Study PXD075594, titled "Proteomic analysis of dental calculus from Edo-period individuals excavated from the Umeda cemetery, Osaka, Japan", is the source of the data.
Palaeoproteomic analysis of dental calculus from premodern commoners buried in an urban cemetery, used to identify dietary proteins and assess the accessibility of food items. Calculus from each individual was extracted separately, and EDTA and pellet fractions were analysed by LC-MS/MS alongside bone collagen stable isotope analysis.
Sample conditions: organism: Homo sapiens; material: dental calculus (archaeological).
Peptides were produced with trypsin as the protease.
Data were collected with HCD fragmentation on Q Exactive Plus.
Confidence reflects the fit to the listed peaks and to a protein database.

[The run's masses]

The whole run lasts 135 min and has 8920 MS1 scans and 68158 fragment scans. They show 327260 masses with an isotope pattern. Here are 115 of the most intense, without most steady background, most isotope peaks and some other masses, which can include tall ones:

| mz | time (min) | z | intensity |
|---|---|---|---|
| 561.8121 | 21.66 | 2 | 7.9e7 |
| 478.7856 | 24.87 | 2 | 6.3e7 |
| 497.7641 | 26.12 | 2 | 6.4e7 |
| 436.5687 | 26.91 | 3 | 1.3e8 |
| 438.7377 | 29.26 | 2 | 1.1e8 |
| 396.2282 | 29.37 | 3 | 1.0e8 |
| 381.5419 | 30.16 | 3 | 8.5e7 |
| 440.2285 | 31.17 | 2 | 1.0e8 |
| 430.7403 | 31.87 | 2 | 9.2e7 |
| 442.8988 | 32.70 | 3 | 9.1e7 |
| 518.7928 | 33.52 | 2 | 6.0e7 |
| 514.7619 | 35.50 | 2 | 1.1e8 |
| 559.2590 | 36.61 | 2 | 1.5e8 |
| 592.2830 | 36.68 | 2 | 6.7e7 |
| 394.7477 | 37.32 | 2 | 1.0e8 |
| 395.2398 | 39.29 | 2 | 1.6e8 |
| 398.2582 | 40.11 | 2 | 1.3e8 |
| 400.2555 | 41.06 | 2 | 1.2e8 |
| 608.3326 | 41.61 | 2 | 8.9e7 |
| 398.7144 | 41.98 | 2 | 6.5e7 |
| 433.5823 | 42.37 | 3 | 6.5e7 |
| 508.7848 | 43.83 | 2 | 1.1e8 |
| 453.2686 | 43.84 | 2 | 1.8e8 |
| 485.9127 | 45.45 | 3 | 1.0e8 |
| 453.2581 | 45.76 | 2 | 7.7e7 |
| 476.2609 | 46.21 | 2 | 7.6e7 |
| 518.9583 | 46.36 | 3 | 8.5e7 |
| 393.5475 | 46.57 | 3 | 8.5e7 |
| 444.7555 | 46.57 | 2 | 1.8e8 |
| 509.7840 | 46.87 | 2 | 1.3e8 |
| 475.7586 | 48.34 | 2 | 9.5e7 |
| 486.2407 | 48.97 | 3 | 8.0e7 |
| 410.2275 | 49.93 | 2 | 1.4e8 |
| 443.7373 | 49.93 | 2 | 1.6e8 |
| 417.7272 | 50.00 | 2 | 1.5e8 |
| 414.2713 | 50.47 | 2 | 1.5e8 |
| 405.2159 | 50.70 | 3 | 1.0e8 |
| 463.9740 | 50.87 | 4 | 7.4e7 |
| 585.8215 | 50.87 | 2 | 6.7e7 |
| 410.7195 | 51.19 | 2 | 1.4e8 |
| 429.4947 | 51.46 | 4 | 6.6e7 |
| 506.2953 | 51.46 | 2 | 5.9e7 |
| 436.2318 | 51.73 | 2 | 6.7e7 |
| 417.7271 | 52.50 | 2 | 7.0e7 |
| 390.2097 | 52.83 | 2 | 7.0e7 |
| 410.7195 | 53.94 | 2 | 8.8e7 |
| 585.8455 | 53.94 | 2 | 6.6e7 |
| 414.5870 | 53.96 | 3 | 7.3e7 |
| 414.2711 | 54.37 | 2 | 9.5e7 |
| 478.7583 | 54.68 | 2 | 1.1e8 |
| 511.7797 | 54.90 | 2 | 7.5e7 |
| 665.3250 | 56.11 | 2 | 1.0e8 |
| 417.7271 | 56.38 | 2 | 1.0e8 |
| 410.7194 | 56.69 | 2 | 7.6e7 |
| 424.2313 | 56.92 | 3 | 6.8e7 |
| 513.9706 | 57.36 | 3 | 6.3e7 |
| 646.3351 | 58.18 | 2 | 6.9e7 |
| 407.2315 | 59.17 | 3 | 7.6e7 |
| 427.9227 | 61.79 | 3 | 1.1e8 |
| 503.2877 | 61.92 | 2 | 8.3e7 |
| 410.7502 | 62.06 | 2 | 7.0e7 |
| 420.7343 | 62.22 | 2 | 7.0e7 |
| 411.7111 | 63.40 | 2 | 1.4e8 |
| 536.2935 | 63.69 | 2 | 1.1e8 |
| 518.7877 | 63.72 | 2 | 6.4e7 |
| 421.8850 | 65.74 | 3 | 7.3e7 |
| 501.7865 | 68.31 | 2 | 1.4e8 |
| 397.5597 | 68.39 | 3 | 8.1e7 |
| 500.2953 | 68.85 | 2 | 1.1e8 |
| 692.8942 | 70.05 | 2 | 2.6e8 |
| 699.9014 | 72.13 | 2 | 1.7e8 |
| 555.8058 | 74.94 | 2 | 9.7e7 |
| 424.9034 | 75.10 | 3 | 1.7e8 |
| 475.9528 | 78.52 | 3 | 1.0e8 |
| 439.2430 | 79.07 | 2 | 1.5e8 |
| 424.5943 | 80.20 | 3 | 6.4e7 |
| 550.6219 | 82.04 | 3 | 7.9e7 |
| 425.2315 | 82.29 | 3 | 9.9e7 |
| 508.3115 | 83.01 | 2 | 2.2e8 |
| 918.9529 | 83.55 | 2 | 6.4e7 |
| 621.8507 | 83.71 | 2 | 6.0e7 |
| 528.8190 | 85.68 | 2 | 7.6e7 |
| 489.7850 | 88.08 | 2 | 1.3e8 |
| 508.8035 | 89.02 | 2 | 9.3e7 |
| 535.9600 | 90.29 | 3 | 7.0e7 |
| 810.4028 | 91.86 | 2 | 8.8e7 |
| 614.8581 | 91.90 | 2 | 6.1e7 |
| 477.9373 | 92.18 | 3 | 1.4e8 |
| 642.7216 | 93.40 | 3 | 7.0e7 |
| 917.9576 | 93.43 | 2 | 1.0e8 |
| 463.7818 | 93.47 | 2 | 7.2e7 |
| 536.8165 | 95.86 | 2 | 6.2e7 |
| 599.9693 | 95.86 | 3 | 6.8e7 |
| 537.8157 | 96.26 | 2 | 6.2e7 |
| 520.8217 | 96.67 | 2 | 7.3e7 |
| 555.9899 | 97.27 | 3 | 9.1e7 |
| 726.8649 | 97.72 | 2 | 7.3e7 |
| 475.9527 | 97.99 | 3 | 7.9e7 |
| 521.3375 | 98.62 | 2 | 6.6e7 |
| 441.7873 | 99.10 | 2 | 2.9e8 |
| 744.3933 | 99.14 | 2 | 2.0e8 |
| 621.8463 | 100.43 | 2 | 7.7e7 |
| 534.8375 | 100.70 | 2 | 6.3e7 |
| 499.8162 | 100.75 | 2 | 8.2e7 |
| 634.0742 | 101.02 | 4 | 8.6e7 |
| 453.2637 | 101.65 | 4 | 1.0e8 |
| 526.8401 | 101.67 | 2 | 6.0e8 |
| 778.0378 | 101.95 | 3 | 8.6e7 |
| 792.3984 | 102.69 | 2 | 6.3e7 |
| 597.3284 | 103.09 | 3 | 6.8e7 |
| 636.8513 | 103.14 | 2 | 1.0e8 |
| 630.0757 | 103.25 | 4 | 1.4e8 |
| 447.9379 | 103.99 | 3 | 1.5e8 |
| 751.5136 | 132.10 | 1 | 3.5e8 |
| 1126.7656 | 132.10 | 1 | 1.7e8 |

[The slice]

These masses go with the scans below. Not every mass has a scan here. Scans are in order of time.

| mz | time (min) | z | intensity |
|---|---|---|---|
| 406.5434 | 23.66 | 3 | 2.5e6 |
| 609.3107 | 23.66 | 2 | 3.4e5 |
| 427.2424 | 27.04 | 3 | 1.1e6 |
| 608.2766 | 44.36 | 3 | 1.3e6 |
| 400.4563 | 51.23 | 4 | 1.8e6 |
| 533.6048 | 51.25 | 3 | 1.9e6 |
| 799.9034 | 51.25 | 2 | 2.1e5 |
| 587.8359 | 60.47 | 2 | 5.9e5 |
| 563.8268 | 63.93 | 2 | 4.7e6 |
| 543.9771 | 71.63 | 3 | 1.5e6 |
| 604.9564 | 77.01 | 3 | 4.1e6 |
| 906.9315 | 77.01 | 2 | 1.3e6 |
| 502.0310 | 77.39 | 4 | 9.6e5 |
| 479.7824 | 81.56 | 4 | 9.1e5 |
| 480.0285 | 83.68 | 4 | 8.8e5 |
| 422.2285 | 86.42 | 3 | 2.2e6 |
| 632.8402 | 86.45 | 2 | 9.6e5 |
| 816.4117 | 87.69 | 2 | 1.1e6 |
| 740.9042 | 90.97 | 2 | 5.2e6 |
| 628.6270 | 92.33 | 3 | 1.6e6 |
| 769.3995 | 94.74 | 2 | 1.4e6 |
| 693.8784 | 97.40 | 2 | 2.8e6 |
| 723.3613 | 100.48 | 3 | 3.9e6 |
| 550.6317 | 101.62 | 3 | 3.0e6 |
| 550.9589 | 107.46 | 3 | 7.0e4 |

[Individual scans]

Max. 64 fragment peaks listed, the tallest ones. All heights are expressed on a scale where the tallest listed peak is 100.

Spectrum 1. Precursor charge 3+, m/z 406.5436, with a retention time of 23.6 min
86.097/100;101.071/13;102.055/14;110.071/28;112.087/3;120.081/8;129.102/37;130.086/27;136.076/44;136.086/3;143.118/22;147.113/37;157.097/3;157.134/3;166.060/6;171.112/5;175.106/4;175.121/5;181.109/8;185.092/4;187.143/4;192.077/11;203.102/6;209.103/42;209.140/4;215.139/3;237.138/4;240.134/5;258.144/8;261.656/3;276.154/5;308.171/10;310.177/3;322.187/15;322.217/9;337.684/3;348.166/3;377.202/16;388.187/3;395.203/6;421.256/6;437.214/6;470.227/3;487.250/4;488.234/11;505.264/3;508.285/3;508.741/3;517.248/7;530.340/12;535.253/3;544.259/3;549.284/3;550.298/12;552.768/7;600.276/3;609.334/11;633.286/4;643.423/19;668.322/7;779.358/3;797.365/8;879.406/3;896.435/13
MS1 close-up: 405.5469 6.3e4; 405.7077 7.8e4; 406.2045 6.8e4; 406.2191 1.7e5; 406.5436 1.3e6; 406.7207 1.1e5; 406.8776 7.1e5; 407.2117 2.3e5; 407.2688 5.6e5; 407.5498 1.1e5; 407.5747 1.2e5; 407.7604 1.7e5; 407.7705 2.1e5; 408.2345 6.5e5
Candidate sequences: {"IAHVEYQTEK": 0.99}
Assignments: 86.097 -> imm(L/I), 136.076 -> imm(Y), 209.103 -> int. AH, 147.113 -> y1, 129.102 -> y1-H2O, 110.071 -> imm(H), 130.086 -> y1-NH3, 377.202 -> y3, 322.187 -> b3, 102.055 -> imm(E), 896.435 -> y7, 101.071 -> imm(Q), 550.298 -> b5, 488.234 -> y4-NH3, 308.171 -> int. AHV, 258.144 -> y2-H2O, 797.365 -> y6, 181.109 -> int. AH-CO, 668.322 -> y5, 517.248 -> y8²⁺, 552.768 -> y9²⁺, 421.256 -> b4, 437.214 -> int. AHVE, 276.154 -> y2, 487.250 -> y4-H2O, 505.264 -> y4, 879.406 -> y7-NH3, 779.358 -> y6-H2O, 544.259 -> y9-NH3²⁺, 508.741 -> y8-NH3²⁺, 157.134 -> a2

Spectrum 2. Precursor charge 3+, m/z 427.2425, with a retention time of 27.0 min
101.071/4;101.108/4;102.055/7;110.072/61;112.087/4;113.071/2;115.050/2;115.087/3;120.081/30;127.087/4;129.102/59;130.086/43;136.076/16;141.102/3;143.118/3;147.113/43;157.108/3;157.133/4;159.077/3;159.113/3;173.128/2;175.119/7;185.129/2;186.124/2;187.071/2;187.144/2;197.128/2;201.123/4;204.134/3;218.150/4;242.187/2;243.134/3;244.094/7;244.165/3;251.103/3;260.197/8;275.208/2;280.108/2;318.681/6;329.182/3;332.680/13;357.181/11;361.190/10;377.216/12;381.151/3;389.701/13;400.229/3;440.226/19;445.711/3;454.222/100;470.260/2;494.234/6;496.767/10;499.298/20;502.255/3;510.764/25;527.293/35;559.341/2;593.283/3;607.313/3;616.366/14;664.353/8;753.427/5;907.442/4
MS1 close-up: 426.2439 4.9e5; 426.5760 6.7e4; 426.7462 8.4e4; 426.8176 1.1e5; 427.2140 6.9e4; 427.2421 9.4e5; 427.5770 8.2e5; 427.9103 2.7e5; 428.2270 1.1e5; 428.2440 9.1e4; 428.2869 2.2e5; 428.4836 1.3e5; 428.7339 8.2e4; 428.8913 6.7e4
Candidate sequences: {"RAEAVHGGELLK": 0.99}
Assignments: 454.222 -> b9²⁺, 110.072 -> imm(H), 129.102 -> y1-H2O, 130.086 -> y1-NH3, 147.113 -> y1, 527.293 -> b5, 510.764 -> b10²⁺, 499.298 -> a5, 616.366 -> y6, 332.680 -> b6²⁺, 389.701 -> b8²⁺, 377.216 -> y7²⁺, 361.190 -> b7²⁺, 260.197 -> y2, 664.353 -> b6, 244.094 -> int. GGE, 102.055 -> imm(E), 753.427 -> y7, 907.442 -> b9, 112.087 -> imm(R-NH3), 101.108 -> imm(K), 381.151 -> int. HGGE, 445.711 -> b9-NH3²⁺, 243.134 -> int. EL, 502.255 -> b10-NH3²⁺, 159.077 -> int. GE-CO, 242.187 -> y2-H2O, 115.050 -> int. GG, 559.341 -> y5, 187.071 -> int. GE, 187.144 -> y3²⁺

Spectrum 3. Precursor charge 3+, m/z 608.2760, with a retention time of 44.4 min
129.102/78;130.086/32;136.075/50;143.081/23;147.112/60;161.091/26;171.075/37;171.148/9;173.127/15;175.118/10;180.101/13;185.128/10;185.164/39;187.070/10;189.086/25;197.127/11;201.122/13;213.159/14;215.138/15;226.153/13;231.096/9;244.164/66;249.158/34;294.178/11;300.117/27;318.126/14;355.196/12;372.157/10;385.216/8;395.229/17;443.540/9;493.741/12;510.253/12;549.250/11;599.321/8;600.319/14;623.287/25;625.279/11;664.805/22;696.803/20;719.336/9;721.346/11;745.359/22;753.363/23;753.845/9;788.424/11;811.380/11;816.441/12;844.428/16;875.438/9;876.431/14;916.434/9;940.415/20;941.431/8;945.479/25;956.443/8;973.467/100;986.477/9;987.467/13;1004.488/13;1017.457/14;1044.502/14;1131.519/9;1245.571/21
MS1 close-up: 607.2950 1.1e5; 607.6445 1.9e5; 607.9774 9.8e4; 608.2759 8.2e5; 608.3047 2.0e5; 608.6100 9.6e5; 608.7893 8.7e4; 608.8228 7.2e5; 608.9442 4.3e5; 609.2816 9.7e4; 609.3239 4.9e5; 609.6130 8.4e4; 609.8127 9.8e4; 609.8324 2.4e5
Candidate sequences: unknown

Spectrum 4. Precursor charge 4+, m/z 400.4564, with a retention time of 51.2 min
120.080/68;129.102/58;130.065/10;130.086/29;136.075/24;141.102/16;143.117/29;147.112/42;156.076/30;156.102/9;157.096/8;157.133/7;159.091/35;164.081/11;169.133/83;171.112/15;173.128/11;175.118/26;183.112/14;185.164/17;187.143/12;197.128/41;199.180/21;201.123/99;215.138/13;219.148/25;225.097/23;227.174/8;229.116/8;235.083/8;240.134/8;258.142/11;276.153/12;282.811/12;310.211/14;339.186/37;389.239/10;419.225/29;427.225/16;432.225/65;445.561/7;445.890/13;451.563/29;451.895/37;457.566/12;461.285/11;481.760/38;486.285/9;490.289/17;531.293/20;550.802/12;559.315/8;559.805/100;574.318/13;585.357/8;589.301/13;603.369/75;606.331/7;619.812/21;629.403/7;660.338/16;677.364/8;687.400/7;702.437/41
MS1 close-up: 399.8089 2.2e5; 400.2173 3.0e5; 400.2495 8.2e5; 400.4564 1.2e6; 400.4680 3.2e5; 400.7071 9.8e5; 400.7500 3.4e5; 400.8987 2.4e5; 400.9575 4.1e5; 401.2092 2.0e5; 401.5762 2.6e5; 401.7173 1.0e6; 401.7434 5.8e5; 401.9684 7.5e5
Candidate sequences: {"DLN[Deamidated]HGVVWASSRTR": 0.90}
Assignments: 559.805 -> y10²⁺, 201.123 -> a2, 432.225 -> y7²⁺, 481.760 -> y8²⁺, 339.186 -> y6²⁺, 159.091 -> imm(W), 419.225 -> y11³⁺, 175.118 -> y1, 531.293 -> y9²⁺, 660.338 -> y6-NH3, 589.301 -> y5-NH3, 457.566 -> y12³⁺, 550.802 -> y10-H2O²⁺, 677.364 -> y6, 229.116 -> b2, 606.331 -> y5

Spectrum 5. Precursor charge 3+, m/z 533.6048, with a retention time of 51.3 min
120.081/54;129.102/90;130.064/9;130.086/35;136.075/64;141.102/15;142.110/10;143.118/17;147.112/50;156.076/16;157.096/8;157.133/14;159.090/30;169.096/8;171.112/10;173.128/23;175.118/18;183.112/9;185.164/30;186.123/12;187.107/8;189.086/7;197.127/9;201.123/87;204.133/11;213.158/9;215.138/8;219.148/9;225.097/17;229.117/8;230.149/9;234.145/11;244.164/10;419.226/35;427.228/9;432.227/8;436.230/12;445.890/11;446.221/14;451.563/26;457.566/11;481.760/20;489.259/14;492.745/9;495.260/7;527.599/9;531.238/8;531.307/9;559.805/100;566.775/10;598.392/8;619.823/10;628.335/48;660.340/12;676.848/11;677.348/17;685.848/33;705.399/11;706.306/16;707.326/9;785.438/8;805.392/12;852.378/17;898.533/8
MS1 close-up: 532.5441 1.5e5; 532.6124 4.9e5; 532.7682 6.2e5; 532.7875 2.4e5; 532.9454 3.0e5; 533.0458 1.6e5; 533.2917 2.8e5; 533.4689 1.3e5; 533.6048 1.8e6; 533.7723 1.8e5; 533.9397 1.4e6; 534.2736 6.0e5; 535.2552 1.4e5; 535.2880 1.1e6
Same neutral mass as scan 4, at another charge and at about the same time. Shared peaks include scan 4's b2, y1, y7²⁺, y8²⁺, y10²⁺, y11³⁺ and y12³⁺.
Candidate sequences: {"DLN[Deamidated]HGVVWASSRTR": 0.99}
Assignments: 559.805 -> y10²⁺, 201.123 -> a2, 628.335 -> y11²⁺, 419.226 -> y11³⁺, 685.848 -> y12²⁺, 159.090 -> imm(W), 481.760 -> y8²⁺, 175.118 -> y1, 677.348 -> y12-H2O²⁺ 13C, 660.340 -> y6-NH3, 457.566 -> y12³⁺, 676.848 -> y12-H2O²⁺, 619.823 -> y11-NH3²⁺, 527.599 -> parent-H2O³⁺, 229.117 -> b2, 432.227 -> y7²⁺, 495.260 -> y13³⁺

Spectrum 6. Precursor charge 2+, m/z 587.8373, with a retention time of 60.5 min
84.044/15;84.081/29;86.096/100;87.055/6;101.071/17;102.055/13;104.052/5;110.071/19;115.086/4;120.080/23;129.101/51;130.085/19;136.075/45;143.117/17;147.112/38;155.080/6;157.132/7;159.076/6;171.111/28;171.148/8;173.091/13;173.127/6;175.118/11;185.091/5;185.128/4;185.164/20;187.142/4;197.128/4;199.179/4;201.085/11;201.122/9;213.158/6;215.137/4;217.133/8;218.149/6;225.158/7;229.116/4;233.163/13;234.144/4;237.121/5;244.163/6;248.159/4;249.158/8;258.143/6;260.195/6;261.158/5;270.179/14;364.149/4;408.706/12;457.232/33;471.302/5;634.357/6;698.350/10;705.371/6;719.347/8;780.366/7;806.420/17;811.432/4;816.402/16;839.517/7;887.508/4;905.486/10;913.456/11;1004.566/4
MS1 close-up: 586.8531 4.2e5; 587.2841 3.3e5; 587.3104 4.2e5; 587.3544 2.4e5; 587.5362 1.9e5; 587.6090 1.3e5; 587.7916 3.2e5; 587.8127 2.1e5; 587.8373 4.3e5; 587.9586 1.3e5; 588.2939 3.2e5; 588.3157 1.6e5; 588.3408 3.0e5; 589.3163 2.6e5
Candidate sequences: {"VAVVTSAN[Deamidated]ALTK": 0.90}
Assignments: 86.096 -> imm(L/I), 129.101 -> y1-H2O, 147.112 -> y1, 84.081 -> imm(K-NH3), 171.111 -> b2, 130.085 -> y1-NH3, 143.117 -> a2, 806.420 -> y8, 270.179 -> b3, 905.486 -> y9, 705.371 -> y7, 248.159 -> y2

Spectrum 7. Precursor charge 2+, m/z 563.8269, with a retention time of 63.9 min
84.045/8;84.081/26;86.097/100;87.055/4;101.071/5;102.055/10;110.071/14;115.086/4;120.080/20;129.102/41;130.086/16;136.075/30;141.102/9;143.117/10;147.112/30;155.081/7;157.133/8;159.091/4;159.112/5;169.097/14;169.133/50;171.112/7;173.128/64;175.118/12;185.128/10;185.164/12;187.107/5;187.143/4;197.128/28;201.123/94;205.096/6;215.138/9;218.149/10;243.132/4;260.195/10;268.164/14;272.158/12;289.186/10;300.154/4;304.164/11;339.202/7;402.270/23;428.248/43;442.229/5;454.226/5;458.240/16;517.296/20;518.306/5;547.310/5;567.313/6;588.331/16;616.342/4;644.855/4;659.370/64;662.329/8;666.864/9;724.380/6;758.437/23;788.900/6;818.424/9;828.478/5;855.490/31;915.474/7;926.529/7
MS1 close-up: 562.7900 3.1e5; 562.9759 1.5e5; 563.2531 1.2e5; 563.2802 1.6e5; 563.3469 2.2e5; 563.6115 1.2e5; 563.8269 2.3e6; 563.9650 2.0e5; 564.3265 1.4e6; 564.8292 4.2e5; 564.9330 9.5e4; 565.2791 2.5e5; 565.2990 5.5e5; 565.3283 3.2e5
Candidate sequences: {"SLAPVAADLAAK": 0.99}
Assignments: 86.097 -> imm(L/I), 201.123 -> b2, 659.370 -> y7, 173.128 -> a2, 169.133 -> int. PV-CO, 428.248 -> y9²⁺, 129.102 -> y1-H2O, 855.490 -> y9, 147.112 -> y1, 197.128 -> int. PV, 84.081 -> imm(K-NH3), 758.437 -> y8, 402.270 -> y4, 517.296 -> y5, 588.331 -> y6, 130.086 -> y1-NH3, 268.164 -> int. APV, 169.097 -> int. AP, 272.158 -> b3, 289.186 -> y3, 218.149 -> y2, 143.117 -> int. VA-CO, 185.128 -> int. LA, 141.102 -> int. AP-CO, 157.133 -> int. LA-CO, 339.202 -> int. APVA, 171.112 -> int. VA, 926.529 -> y10, 567.313 -> int. PVAADL, 454.226 -> int. PVAAD, 300.154 -> int. ADL

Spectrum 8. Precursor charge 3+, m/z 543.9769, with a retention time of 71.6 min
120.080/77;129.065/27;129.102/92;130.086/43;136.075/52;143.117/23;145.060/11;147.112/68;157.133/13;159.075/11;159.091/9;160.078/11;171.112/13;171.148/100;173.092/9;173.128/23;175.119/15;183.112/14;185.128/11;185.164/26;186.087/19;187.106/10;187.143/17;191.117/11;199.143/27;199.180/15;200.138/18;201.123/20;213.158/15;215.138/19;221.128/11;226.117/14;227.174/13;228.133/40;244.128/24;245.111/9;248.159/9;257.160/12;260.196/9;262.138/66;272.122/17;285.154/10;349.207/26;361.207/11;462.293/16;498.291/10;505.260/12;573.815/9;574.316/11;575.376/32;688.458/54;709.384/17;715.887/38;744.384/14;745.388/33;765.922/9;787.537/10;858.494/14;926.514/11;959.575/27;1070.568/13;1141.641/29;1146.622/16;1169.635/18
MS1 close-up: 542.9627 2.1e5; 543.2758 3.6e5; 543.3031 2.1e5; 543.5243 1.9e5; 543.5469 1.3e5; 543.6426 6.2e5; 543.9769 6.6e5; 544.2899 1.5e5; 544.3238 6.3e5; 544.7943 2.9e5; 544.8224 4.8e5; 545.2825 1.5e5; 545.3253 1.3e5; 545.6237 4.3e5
Candidate sequences: {"VVGGAVPRQFIGSVDK isolated at M+1": 0.90}
Assignments: 171.148 -> a2, 129.102 -> y1-H2O, 120.080 -> imm(F), 147.112 -> y1, 262.138 -> y2, 130.086 -> y1-NH3, 228.133 -> int. GAV, 715.887 -> y14²⁺, 199.143 -> b2, 244.128 -> y2-H2O, 186.087 -> int. GGA, 1146.622 -> y10, 505.260 -> y5, 574.316 -> y10²⁺ 13C, 361.207 -> y3, 285.154 -> int. VGGA, 245.111 -> y2-NH3, 573.815 -> y10²⁺

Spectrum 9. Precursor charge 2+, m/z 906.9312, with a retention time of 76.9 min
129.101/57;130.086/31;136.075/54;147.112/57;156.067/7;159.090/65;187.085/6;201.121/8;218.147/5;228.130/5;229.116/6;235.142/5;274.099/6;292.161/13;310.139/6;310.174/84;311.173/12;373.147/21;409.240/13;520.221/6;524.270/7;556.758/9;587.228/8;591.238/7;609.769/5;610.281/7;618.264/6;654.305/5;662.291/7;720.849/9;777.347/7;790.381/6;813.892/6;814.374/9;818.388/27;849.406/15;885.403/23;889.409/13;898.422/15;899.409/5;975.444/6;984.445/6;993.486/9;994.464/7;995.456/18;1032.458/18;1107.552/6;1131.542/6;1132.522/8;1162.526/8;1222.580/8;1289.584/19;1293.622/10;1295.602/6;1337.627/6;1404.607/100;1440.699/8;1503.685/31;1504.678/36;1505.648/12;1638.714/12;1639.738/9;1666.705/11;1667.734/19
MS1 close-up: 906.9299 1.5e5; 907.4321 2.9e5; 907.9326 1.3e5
Candidate sequences: {"DAWFAARPSGTEDVYK": 0.99}
Assignments: 1404.607 -> b13, 310.174 -> y2, 159.090 -> imm(W), 129.101 -> y1-H2O, 147.112 -> y1, 136.075 -> imm(Y), 1504.678 -> b14 13C, 1503.685 -> b14, 130.086 -> y1-NH3, 818.388 -> b7, 373.147 -> b3, 1289.584 -> b12, 995.456 -> y9, 898.422 -> y8, 849.406 -> y15²⁺, 292.161 -> y2-H2O, 409.240 -> y3, 1666.705 -> b15, 1293.622 -> y12, 720.849 -> y13²⁺, 1440.699 -> y13, 587.228 -> int. PSGTED, 1222.580 -> y11, 524.270 -> y4, 662.291 -> b6, 813.892 -> y14²⁺, 520.221 -> b4, 984.445 -> b9-H2O

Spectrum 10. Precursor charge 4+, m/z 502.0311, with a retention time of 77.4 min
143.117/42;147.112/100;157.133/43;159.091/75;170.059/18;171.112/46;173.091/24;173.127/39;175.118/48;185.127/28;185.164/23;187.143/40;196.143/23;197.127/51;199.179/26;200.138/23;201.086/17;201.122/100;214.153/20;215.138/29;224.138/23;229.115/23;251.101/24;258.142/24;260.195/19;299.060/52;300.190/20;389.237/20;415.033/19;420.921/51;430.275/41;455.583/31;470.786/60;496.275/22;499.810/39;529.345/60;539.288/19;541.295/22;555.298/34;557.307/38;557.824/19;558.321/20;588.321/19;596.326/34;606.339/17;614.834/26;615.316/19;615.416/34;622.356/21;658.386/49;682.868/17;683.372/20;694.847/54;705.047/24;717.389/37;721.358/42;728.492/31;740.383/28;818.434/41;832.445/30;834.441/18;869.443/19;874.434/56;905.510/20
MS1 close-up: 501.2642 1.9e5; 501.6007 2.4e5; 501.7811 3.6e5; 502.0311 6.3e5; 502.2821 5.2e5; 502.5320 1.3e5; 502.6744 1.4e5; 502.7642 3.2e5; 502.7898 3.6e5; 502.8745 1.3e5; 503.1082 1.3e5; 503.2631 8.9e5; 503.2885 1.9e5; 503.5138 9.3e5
Candidate sequences: {"QLVAIDERGVQHEVALAR isolated at M+1": 0.99}
Assignments: 529.345 -> y5, 658.386 -> y6, 175.118 -> y1, 430.275 -> y4, 555.298 -> y15³⁺, 596.326 -> b11-H2O²⁺, 455.583 -> y12³⁺, 832.445 -> y15²⁺, 740.383 -> y13²⁺, 224.138 -> b2-H2O, 622.356 -> b6-H2O, 683.372 -> y12²⁺ 13C, 214.153 -> a2, 588.321 -> y16³⁺, 682.868 -> y12²⁺

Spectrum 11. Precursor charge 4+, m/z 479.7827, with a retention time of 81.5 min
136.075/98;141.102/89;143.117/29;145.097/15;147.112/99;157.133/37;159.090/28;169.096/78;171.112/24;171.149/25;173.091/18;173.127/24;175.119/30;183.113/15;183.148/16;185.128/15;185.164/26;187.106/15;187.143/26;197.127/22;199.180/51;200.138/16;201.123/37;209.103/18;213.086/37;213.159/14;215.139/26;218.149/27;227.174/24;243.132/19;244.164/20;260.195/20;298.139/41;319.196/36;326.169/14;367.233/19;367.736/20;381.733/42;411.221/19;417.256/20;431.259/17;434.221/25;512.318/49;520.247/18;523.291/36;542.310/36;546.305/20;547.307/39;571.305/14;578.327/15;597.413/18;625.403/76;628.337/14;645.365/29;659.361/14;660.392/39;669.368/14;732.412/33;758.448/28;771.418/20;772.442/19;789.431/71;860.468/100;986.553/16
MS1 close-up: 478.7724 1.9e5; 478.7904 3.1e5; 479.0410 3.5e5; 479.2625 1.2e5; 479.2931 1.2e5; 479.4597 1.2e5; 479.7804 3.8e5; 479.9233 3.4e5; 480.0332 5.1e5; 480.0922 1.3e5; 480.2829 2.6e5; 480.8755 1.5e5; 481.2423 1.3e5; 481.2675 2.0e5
Candidate sequences: {"RLLELHAPDIIVRNEK": 0.99}
Assignments: 147.112 -> y1, 625.403 -> b5, 512.318 -> b4, 381.733 -> b6²⁺, 523.291 -> b9²⁺, 542.310 -> y9²⁺, 645.365 -> y5, 758.448 -> y6, 417.256 -> b7²⁺, 546.305 -> y4, 986.553 -> y8, 326.169 -> int. PDI, 628.337 -> y5-NH3

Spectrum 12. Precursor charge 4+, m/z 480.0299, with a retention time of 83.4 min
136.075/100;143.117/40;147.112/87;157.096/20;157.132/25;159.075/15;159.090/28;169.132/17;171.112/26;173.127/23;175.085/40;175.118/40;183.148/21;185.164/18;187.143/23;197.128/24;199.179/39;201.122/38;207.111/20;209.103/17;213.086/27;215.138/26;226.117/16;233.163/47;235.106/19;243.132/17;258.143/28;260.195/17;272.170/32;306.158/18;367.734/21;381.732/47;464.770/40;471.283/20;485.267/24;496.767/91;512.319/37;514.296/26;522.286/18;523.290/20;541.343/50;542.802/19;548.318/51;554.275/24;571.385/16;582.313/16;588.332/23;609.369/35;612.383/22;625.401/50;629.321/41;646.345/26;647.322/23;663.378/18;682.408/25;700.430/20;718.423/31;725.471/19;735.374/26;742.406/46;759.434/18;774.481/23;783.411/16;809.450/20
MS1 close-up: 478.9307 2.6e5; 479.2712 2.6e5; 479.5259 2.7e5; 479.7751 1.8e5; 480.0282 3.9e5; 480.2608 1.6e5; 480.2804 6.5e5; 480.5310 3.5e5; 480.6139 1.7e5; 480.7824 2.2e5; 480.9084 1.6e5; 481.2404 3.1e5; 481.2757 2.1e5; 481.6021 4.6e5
Against scan 11, this peptide measures about 0.99 Da heavier. Shared peaks include scan 11's b4, b5, b6²⁺, b9²⁺ and y1. Moved by the same mass, divided by the ion's charge: that scan's y5 to 646.345, y6 to 759.434, y9²⁺ to 542.802.
Candidate sequences: {"RLLELHAPDIIVRN[Deamidated]EK": 0.95}
Assignments: 147.112 -> y1, 625.401 -> b5, 381.732 -> b6²⁺, 742.406 -> y6-NH3, 629.321 -> y5-NH3, 512.319 -> b4, 258.143 -> y2-H2O, 646.345 -> y5, 485.267 -> y8-H2O²⁺, 523.290 -> b9²⁺, 542.802 -> y9²⁺, 759.434 -> y6

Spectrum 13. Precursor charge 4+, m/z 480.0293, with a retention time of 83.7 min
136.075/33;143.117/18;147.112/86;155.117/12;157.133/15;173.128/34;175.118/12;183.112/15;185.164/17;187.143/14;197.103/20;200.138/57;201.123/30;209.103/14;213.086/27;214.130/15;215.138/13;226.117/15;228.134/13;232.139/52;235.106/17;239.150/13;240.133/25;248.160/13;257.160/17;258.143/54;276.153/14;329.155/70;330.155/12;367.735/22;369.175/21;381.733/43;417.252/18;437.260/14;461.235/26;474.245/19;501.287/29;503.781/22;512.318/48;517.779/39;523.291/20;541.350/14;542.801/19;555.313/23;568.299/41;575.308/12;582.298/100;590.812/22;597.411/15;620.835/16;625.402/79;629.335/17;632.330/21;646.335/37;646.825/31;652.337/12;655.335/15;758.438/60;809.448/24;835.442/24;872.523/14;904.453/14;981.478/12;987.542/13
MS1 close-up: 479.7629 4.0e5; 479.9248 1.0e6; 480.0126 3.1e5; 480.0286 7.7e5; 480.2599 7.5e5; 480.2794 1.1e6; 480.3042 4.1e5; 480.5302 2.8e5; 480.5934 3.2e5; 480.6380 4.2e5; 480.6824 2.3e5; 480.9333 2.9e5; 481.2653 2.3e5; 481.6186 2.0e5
The same precursor as scan 12 and at about the same time. The peaks in common include scan 12's b4, b5, b6²⁺, b9²⁺, y1 and y9²⁺.
Candidate sequences: {"RLLELHAPDIIVRN[Deamidated]EK": 0.90}
Assignments: 147.112 -> y1, 625.402 -> b5, 258.143 -> y2-H2O, 512.318 -> b4, 381.733 -> b6²⁺, 523.291 -> b9²⁺, 542.801 -> y9²⁺, 417.252 -> b7²⁺, 872.523 -> y7, 276.153 -> y2, 987.542 -> y8

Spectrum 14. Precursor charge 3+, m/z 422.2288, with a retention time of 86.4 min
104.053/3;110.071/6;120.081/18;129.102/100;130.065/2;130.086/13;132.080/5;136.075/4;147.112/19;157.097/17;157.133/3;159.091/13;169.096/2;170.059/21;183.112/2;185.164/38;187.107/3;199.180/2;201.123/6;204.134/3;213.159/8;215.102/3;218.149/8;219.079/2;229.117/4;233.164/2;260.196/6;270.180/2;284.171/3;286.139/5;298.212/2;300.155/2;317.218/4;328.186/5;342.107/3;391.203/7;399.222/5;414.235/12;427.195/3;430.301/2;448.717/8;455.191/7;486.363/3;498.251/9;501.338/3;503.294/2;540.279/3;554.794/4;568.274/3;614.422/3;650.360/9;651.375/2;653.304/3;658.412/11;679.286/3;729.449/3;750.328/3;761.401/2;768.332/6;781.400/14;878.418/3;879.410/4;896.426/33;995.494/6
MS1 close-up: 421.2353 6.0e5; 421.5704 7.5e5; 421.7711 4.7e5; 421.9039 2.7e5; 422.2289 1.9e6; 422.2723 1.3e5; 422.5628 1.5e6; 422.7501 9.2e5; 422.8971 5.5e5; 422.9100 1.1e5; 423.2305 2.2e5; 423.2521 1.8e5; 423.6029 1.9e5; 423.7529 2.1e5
Candidate sequences: {"GVLVDMFREAK": 0.99}
Assignments: 129.102 -> a2, 185.164 -> int. VL-CO, 896.426 -> y7, 147.112 -> y1, 120.081 -> imm(F), 157.097 -> b2, 781.400 -> y6, 130.086 -> y1-NH3, 498.251 -> y8²⁺, 650.360 -> y5, 448.717 -> y7²⁺, 213.159 -> int. VL, 218.149 -> y2, 391.203 -> y6²⁺, 201.123 -> y2-NH3, 995.494 -> y8, 328.186 -> int. LVD, 554.794 -> y9²⁺, 104.053 -> imm(M), 878.418 -> y7-H2O, 215.102 -> int. VD, 187.107 -> int. VD-CO, 503.294 -> y4, 270.180 -> b3

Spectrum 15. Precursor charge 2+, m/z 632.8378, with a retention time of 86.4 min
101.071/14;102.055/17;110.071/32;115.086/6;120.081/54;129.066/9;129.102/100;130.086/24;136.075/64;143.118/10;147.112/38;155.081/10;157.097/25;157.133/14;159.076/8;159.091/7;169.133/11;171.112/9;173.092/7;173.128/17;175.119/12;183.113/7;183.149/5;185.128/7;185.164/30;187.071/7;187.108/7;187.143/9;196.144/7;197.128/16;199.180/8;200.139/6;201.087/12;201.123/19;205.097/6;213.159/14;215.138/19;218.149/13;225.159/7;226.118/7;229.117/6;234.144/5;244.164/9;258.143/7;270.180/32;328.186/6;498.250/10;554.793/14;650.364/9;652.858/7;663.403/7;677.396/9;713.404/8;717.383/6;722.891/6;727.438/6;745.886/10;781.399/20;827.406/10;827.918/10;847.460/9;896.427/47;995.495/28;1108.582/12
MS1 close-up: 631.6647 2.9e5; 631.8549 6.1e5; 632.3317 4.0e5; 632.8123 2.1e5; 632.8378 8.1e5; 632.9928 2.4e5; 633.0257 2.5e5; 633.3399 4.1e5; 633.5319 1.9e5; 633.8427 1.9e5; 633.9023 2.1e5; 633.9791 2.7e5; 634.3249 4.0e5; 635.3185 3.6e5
The same neutral mass as scan 14, in a different charge state and at about the same time. The peaks in common include scan 14's y1, y2, y5, y6, y7, y8, y8²⁺ and y9²⁺.
Candidate sequences: {"GVLVDMFREAK": 0.99}
Assignments: 129.102 -> a2, 120.081 -> imm(F), 896.427 -> y7, 147.112 -> y1, 270.180 -> b3, 185.164 -> int. VL-CO, 995.495 -> y8, 157.097 -> b2, 130.086 -> y1-NH3, 781.399 -> y6, 201.123 -> y2-NH3, 102.055 -> imm(E), 554.793 -> y9²⁺, 213.159 -> int. VL, 218.149 -> y2, 1108.582 -> y9, 201.087 -> int. EA, 498.250 -> y8²⁺, 650.364 -> y5, 173.092 -> int. EA-CO, 328.186 -> int. LVD, 200.139 -> y2-H2O

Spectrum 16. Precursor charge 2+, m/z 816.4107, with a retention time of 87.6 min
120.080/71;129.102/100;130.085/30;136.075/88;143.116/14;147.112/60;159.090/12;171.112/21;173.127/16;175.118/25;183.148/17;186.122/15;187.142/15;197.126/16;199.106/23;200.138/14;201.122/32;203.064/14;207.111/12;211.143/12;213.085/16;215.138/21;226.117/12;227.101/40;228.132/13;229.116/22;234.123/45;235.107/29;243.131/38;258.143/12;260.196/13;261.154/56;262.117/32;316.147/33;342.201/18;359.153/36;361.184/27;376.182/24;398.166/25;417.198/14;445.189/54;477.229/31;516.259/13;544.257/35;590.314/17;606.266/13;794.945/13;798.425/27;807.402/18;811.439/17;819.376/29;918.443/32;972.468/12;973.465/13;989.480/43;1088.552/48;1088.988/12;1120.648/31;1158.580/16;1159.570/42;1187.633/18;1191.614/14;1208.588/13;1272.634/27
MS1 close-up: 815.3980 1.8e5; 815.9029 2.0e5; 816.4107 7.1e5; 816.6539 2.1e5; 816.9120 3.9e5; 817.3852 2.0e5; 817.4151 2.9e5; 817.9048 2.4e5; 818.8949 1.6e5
Candidate sequences: {"SDIEVVAVNDLTDNK": 0.99}
Assignments: 129.102 -> y1-H2O, 147.112 -> y1, 261.154 -> y2, 445.189 -> b4, 1088.552 -> y10, 989.480 -> y9, 359.153 -> y3-NH3, 544.257 -> b5, 316.147 -> b3, 918.443 -> y8, 477.229 -> y4, 130.085 -> y1-NH3, 819.376 -> y7, 376.182 -> y3, 342.201 -> int. IEV, 1187.633 -> y11, 807.402 -> parent-H2O²⁺, 590.314 -> y5, 203.064 -> b2, 417.198 -> a4, 516.259 -> a5, 973.465 -> y9-NH3 13C, 972.468 -> y9-NH3

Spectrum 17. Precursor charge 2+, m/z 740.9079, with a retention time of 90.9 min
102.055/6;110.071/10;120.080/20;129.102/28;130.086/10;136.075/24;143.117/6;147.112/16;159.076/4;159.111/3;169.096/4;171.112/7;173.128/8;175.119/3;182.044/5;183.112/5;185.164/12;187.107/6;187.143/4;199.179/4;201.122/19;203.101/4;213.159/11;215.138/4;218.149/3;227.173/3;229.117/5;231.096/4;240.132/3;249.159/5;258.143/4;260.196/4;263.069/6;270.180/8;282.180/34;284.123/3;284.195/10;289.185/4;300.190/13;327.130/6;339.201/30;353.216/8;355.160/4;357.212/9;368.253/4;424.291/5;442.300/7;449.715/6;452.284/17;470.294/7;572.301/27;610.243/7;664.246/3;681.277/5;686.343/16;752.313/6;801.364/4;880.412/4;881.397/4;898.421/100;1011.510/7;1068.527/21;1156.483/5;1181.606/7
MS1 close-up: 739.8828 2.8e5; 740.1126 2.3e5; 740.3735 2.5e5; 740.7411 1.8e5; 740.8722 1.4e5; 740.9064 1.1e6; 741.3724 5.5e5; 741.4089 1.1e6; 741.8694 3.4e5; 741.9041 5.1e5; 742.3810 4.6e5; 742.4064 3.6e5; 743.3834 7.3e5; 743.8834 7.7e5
Candidate sequences: {"LSVLGIPDNPGEAAK": 0.90}
Assignments: 898.421 -> y9, 282.180 -> b3-H2O, 129.102 -> y1-H2O, 572.301 -> y6, 1068.527 -> y11, 201.122 -> b2, 452.284 -> b5-H2O, 686.343 -> y7, 147.112 -> y1, 300.190 -> b3, 185.164 -> int. VL-CO, 213.159 -> int. VL, 130.086 -> y1-NH3, 284.195 -> int. LGI, 357.212 -> int. SVLG, 173.128 -> a2, 270.180 -> int. VLG, 1011.510 -> y10, 610.243 -> int. PDNPGE, 442.300 -> a5, 171.112 -> int. LG, 1181.606 -> y12, 470.294 -> b5, 327.130 -> int. PDN, 187.107 -> int. SV, 143.117 -> int. LG-CO, 102.055 -> imm(E), 449.715 -> y9²⁺, 183.112 -> b2-H2O, 355.160 -> int. PGEA, 880.412 -> y9-H2O, 289.185 -> y3, 881.397 -> y9-NH3, 801.364 -> y8, 169.096 -> int. SV-H2O, 284.123 -> int. PGE, 159.111 -> int. SV-CO, 218.149 -> y2

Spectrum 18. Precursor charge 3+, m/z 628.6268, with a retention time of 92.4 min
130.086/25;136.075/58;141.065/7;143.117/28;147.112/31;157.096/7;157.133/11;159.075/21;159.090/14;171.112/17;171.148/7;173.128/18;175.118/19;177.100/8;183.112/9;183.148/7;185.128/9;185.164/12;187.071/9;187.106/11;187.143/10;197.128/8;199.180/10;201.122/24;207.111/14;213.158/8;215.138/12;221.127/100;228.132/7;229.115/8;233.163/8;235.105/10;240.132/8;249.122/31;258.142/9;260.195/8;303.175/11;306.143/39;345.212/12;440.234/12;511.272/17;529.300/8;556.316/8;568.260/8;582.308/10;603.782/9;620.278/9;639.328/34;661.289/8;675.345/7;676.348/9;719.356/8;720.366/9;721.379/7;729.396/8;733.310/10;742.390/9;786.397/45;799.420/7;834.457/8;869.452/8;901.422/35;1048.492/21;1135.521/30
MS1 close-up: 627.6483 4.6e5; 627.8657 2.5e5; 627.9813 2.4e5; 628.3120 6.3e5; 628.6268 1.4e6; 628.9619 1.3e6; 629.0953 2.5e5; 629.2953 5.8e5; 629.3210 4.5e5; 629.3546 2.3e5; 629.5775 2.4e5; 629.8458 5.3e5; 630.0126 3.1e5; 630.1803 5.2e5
Candidate sequences: {"TFGISGN[Deamidated]ASFDFGAAHQR": 0.90}
Assignments: 221.127 -> a2, 786.397 -> y7, 306.143 -> b3, 901.422 -> y8, 639.328 -> y6, 249.122 -> b2, 1135.521 -> y10, 143.117 -> int. GI-CO, 201.122 -> int. IS, 159.075 -> int. AS, 1048.492 -> y9, 175.118 -> y1, 173.128 -> int. IS-CO, 511.272 -> y4, 171.112 -> int. GI, 207.111 -> int. SF-CO, 440.234 -> y3, 303.175 -> y2, 582.308 -> y5, 235.105 -> int. SF, 258.142 -> int. GIS, 603.782 -> y11²⁺, 187.071 -> int. N[Deamidated]A, 183.112 -> int. IS-H2O, 568.260 -> y10²⁺, 661.289 -> y12²⁺, 240.132 -> int. GIS-H2O, 141.065 -> int. AS-H2O

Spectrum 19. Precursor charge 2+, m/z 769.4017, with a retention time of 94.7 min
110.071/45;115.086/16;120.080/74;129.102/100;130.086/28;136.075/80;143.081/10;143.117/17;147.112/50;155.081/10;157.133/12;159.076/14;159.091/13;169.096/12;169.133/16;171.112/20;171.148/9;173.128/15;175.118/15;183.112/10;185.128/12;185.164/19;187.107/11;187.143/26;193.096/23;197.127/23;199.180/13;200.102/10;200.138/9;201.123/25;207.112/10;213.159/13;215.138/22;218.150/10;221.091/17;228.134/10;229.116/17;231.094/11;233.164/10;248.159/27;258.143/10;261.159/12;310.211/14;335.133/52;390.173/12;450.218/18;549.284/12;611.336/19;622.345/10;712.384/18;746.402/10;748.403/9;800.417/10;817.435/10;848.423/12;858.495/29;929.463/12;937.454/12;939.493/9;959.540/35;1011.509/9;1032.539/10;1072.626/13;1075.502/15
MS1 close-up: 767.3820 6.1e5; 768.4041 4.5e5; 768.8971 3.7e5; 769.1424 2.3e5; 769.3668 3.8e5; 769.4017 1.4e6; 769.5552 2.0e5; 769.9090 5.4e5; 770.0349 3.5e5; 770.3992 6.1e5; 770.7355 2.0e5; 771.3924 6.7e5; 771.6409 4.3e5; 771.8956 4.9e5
Candidate sequences: {"GYNMITPVLVSN[Deamidated]TK": 0.98}
Assignments: 129.102 -> y1-H2O, 136.075 -> imm(Y), 335.133 -> b3, 147.112 -> y1, 959.540 -> y9, 858.495 -> y8, 130.086 -> y1-NH3, 248.159 -> y2, 193.096 -> a2, 611.336 -> int. PVLVSN[Deamidated], 450.218 -> y4, 221.091 -> b2, 310.211 -> int. PVL, 1072.626 -> y10, 549.284 -> y5

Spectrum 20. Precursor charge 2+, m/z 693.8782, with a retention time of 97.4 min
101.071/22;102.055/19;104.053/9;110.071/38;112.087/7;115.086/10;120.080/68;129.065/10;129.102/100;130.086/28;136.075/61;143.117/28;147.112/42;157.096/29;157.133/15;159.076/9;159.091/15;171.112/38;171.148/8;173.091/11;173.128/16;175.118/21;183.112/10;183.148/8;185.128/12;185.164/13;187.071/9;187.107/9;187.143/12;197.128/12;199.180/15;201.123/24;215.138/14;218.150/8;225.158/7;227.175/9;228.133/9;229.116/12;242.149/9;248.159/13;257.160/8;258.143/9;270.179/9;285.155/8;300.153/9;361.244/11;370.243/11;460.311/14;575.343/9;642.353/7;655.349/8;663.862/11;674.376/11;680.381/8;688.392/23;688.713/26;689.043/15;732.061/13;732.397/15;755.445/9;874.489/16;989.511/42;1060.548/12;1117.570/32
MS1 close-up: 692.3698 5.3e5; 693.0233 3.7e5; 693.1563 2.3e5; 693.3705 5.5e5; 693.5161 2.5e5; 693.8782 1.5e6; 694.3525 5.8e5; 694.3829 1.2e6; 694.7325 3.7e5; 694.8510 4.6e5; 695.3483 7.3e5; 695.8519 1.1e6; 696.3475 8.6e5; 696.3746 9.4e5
Candidate sequences: {"GVLGADGELDVLTK": 0.99}
Assignments: 129.102 -> a2, 147.112 -> y1, 989.511 -> y9, 1117.570 -> y11, 157.096 -> b2, 130.086 -> y1-NH3, 102.055 -> imm(E), 874.489 -> y8, 460.311 -> y4, 248.159 -> y2, 1060.548 -> y10, 361.244 -> y3, 575.343 -> y5, 270.179 -> b3, 300.153 -> int. GEL, 242.149 -> int. LGA

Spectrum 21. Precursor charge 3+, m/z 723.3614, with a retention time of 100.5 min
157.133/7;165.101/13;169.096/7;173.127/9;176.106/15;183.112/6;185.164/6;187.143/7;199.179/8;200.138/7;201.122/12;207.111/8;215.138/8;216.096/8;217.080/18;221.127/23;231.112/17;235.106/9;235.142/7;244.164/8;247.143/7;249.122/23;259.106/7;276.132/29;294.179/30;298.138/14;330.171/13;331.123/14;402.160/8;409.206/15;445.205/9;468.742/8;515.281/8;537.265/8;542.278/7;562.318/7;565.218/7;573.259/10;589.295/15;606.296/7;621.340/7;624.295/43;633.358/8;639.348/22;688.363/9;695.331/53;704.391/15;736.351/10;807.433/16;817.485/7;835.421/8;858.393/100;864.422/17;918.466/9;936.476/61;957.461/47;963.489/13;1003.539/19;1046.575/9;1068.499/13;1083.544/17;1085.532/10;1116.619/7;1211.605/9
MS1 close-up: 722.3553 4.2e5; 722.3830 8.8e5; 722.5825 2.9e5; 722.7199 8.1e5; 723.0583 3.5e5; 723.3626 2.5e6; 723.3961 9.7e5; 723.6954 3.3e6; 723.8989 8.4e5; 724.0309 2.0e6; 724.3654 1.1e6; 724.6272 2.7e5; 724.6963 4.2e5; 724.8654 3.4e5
Candidate sequences: {"FTVKYPAEFQVYASQDFK": 0.99}
Assignments: 858.393 -> y7, 936.476 -> b8, 695.331 -> y6, 957.461 -> y8, 624.295 -> y5, 294.179 -> y2, 276.132 -> int. FQ, 249.122 -> b2, 221.127 -> a2, 639.348 -> b5, 231.112 -> b2-H2O, 1083.544 -> b9, 807.433 -> b7, 409.206 -> y3, 298.138 -> int. PAE, 331.123 -> int. SQD, 1068.499 -> y9-NH3, 201.122 -> int. TV, 573.259 -> int. PAEFQ, 445.205 -> int. PAEF, 1211.605 -> b10, 235.106 -> int. YA, 173.127 -> int. TV-CO, 918.466 -> b8-H2O, 402.160 -> int. ASQD, 537.265 -> y4, 207.111 -> int. YA-CO, 468.742 -> b8²⁺, 216.096 -> int. SQ, 542.278 -> b9²⁺, 169.096 -> int. PA, 621.340 -> b5-H2O, 183.112 -> int. TV-H2O

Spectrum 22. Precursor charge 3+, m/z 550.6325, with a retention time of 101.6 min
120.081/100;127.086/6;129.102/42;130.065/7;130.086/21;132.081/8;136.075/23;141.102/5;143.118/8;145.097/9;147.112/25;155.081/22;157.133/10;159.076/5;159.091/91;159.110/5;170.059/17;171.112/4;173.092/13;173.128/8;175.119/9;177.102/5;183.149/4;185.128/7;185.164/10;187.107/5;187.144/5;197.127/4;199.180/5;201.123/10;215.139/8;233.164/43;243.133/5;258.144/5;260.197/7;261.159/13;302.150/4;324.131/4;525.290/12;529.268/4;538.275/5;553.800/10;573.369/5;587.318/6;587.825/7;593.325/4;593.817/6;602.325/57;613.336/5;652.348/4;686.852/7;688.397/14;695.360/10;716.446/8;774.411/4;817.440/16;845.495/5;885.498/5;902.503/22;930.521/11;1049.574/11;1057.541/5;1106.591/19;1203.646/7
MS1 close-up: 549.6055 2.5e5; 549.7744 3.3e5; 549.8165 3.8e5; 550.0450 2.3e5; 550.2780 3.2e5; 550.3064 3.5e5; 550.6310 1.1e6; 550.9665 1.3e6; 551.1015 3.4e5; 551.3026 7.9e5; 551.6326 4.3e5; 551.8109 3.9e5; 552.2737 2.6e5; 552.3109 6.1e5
Candidate sequences: {"FLWPGFGENSRVLK": 0.99}
Assignments: 120.081 -> imm(F), 159.091 -> imm(W), 602.325 -> y11²⁺, 233.164 -> a2, 129.102 -> y1-H2O, 147.112 -> y1, 902.503 -> y8, 155.081 -> int. PG, 130.086 -> y1-NH3, 1106.591 -> y10, 261.159 -> b2, 525.290 -> y9²⁺, 1049.574 -> y9, 553.800 -> y10²⁺, 695.360 -> y12²⁺, 716.446 -> y6, 1203.646 -> y11, 260.197 -> y2, 127.086 -> int. PG-CO, 593.817 -> y11-NH3²⁺, 593.325 -> y11-H2O²⁺, 302.150 -> int. PGF

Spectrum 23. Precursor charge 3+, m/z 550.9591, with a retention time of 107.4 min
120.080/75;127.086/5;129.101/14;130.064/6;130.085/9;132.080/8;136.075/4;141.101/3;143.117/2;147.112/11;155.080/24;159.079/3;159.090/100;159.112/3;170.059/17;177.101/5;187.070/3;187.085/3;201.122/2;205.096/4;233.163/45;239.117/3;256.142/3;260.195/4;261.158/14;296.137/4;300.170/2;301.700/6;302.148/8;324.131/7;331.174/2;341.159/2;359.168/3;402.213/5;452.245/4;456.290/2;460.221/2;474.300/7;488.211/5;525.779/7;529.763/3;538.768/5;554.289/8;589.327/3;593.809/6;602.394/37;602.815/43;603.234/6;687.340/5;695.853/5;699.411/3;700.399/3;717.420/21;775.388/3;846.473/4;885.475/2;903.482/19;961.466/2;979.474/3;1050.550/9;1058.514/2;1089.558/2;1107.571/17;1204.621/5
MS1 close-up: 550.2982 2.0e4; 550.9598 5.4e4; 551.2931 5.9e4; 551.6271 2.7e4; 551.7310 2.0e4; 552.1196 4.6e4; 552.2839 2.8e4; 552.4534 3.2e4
Relative to scan 22, the neutral mass is about 0.98 Da heavier. Recurring here: scan 22's b2, y1 and y2. Moved by the same mass, divided by the ion's charge: scan 22's y6 to 717.420, y8 to 903.482, y9 to 1050.550, y9²⁺ to 525.779, y10 to 1107.571.
Candidate sequences: {"FLWPGFGEN[Deamidated]SRVLK": 0.99}
Assignments: 159.090 -> imm(W), 120.080 -> imm(F), 233.163 -> a2, 602.815 -> y11²⁺, 602.394 -> y5, 155.080 -> int. PG, 717.420 -> y6, 903.482 -> y8, 1107.571 -> y10, 129.101 -> y1-H2O, 261.158 -> b2, 147.112 -> y1, 130.085 -> y1-NH3, 1050.550 -> y9, 302.148 -> int. PGF, 554.289 -> y10²⁺, 525.779 -> y9²⁺, 593.809 -> y11-H2O²⁺, 603.234 -> int. PGFGEN[Deamidated], 301.700 -> y5²⁺, 1204.621 -> y11, 177.101 -> int. GF-CO, 488.211 -> int. PGFGE, 127.086 -> int. PG-CO, 402.213 -> y11³⁺, 695.853 -> y12²⁺, 205.096 -> int. GF, 260.195 -> y2, 452.245 -> y8²⁺, 359.168 -> int. PGFG, 699.411 -> y6-H2O, 700.399 -> y6-NH3, 187.070 -> int. GE, 885.475 -> y8-H2O, 456.290 -> int. SRVL, 300.170 -> int. LW, 1089.558 -> y10-H2O, 341.159 -> int. WPG

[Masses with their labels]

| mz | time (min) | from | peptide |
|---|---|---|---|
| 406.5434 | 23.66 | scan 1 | IAHVEYQTEK |
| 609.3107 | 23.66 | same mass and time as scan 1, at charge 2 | IAHVEYQTEK |
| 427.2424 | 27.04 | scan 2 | RAEAVHGGELLK |
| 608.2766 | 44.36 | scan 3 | no label |
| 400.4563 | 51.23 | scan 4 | DLN[Deamidated]HGVVWASSRTR |
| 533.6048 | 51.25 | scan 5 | DLN[Deamidated]HGVVWASSRTR |
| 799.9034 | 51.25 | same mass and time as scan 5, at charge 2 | DLN[Deamidated]HGVVWASSRTR |
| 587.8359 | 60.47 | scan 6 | VAVVTSAN[Deamidated]ALTK |
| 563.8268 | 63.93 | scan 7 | SLAPVAADLAAK |
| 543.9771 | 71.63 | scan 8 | VVGGAVPRQFIGSVDK isolated at M+1 |
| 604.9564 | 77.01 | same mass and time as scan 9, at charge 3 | DAWFAARPSGTEDVYK |
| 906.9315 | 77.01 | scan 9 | DAWFAARPSGTEDVYK |
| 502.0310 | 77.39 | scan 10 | QLVAIDERGVQHEVALAR isolated at M+1 |
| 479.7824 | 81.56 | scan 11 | RLLELHAPDIIVRNEK |
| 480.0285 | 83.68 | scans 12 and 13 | RLLELHAPDIIVRN[Deamidated]EK |
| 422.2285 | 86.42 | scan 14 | GVLVDMFREAK |
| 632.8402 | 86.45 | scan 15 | GVLVDMFREAK |
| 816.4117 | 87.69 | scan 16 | SDIEVVAVNDLTDNK |
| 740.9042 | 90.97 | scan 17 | LSVLGIPDNPGEAAK |
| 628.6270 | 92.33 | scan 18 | TFGISGN[Deamidated]ASFDFGAAHQR |
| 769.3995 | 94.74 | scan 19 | GYNMITPVLVSN[Deamidated]TK |
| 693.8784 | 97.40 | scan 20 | GVLGADGELDVLTK |
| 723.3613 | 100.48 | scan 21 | FTVKYPAEFQVYASQDFK |
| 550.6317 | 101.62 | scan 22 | FLWPGFGENSRVLK |
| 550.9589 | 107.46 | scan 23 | FLWPGFGEN[Deamidated]SRVLK |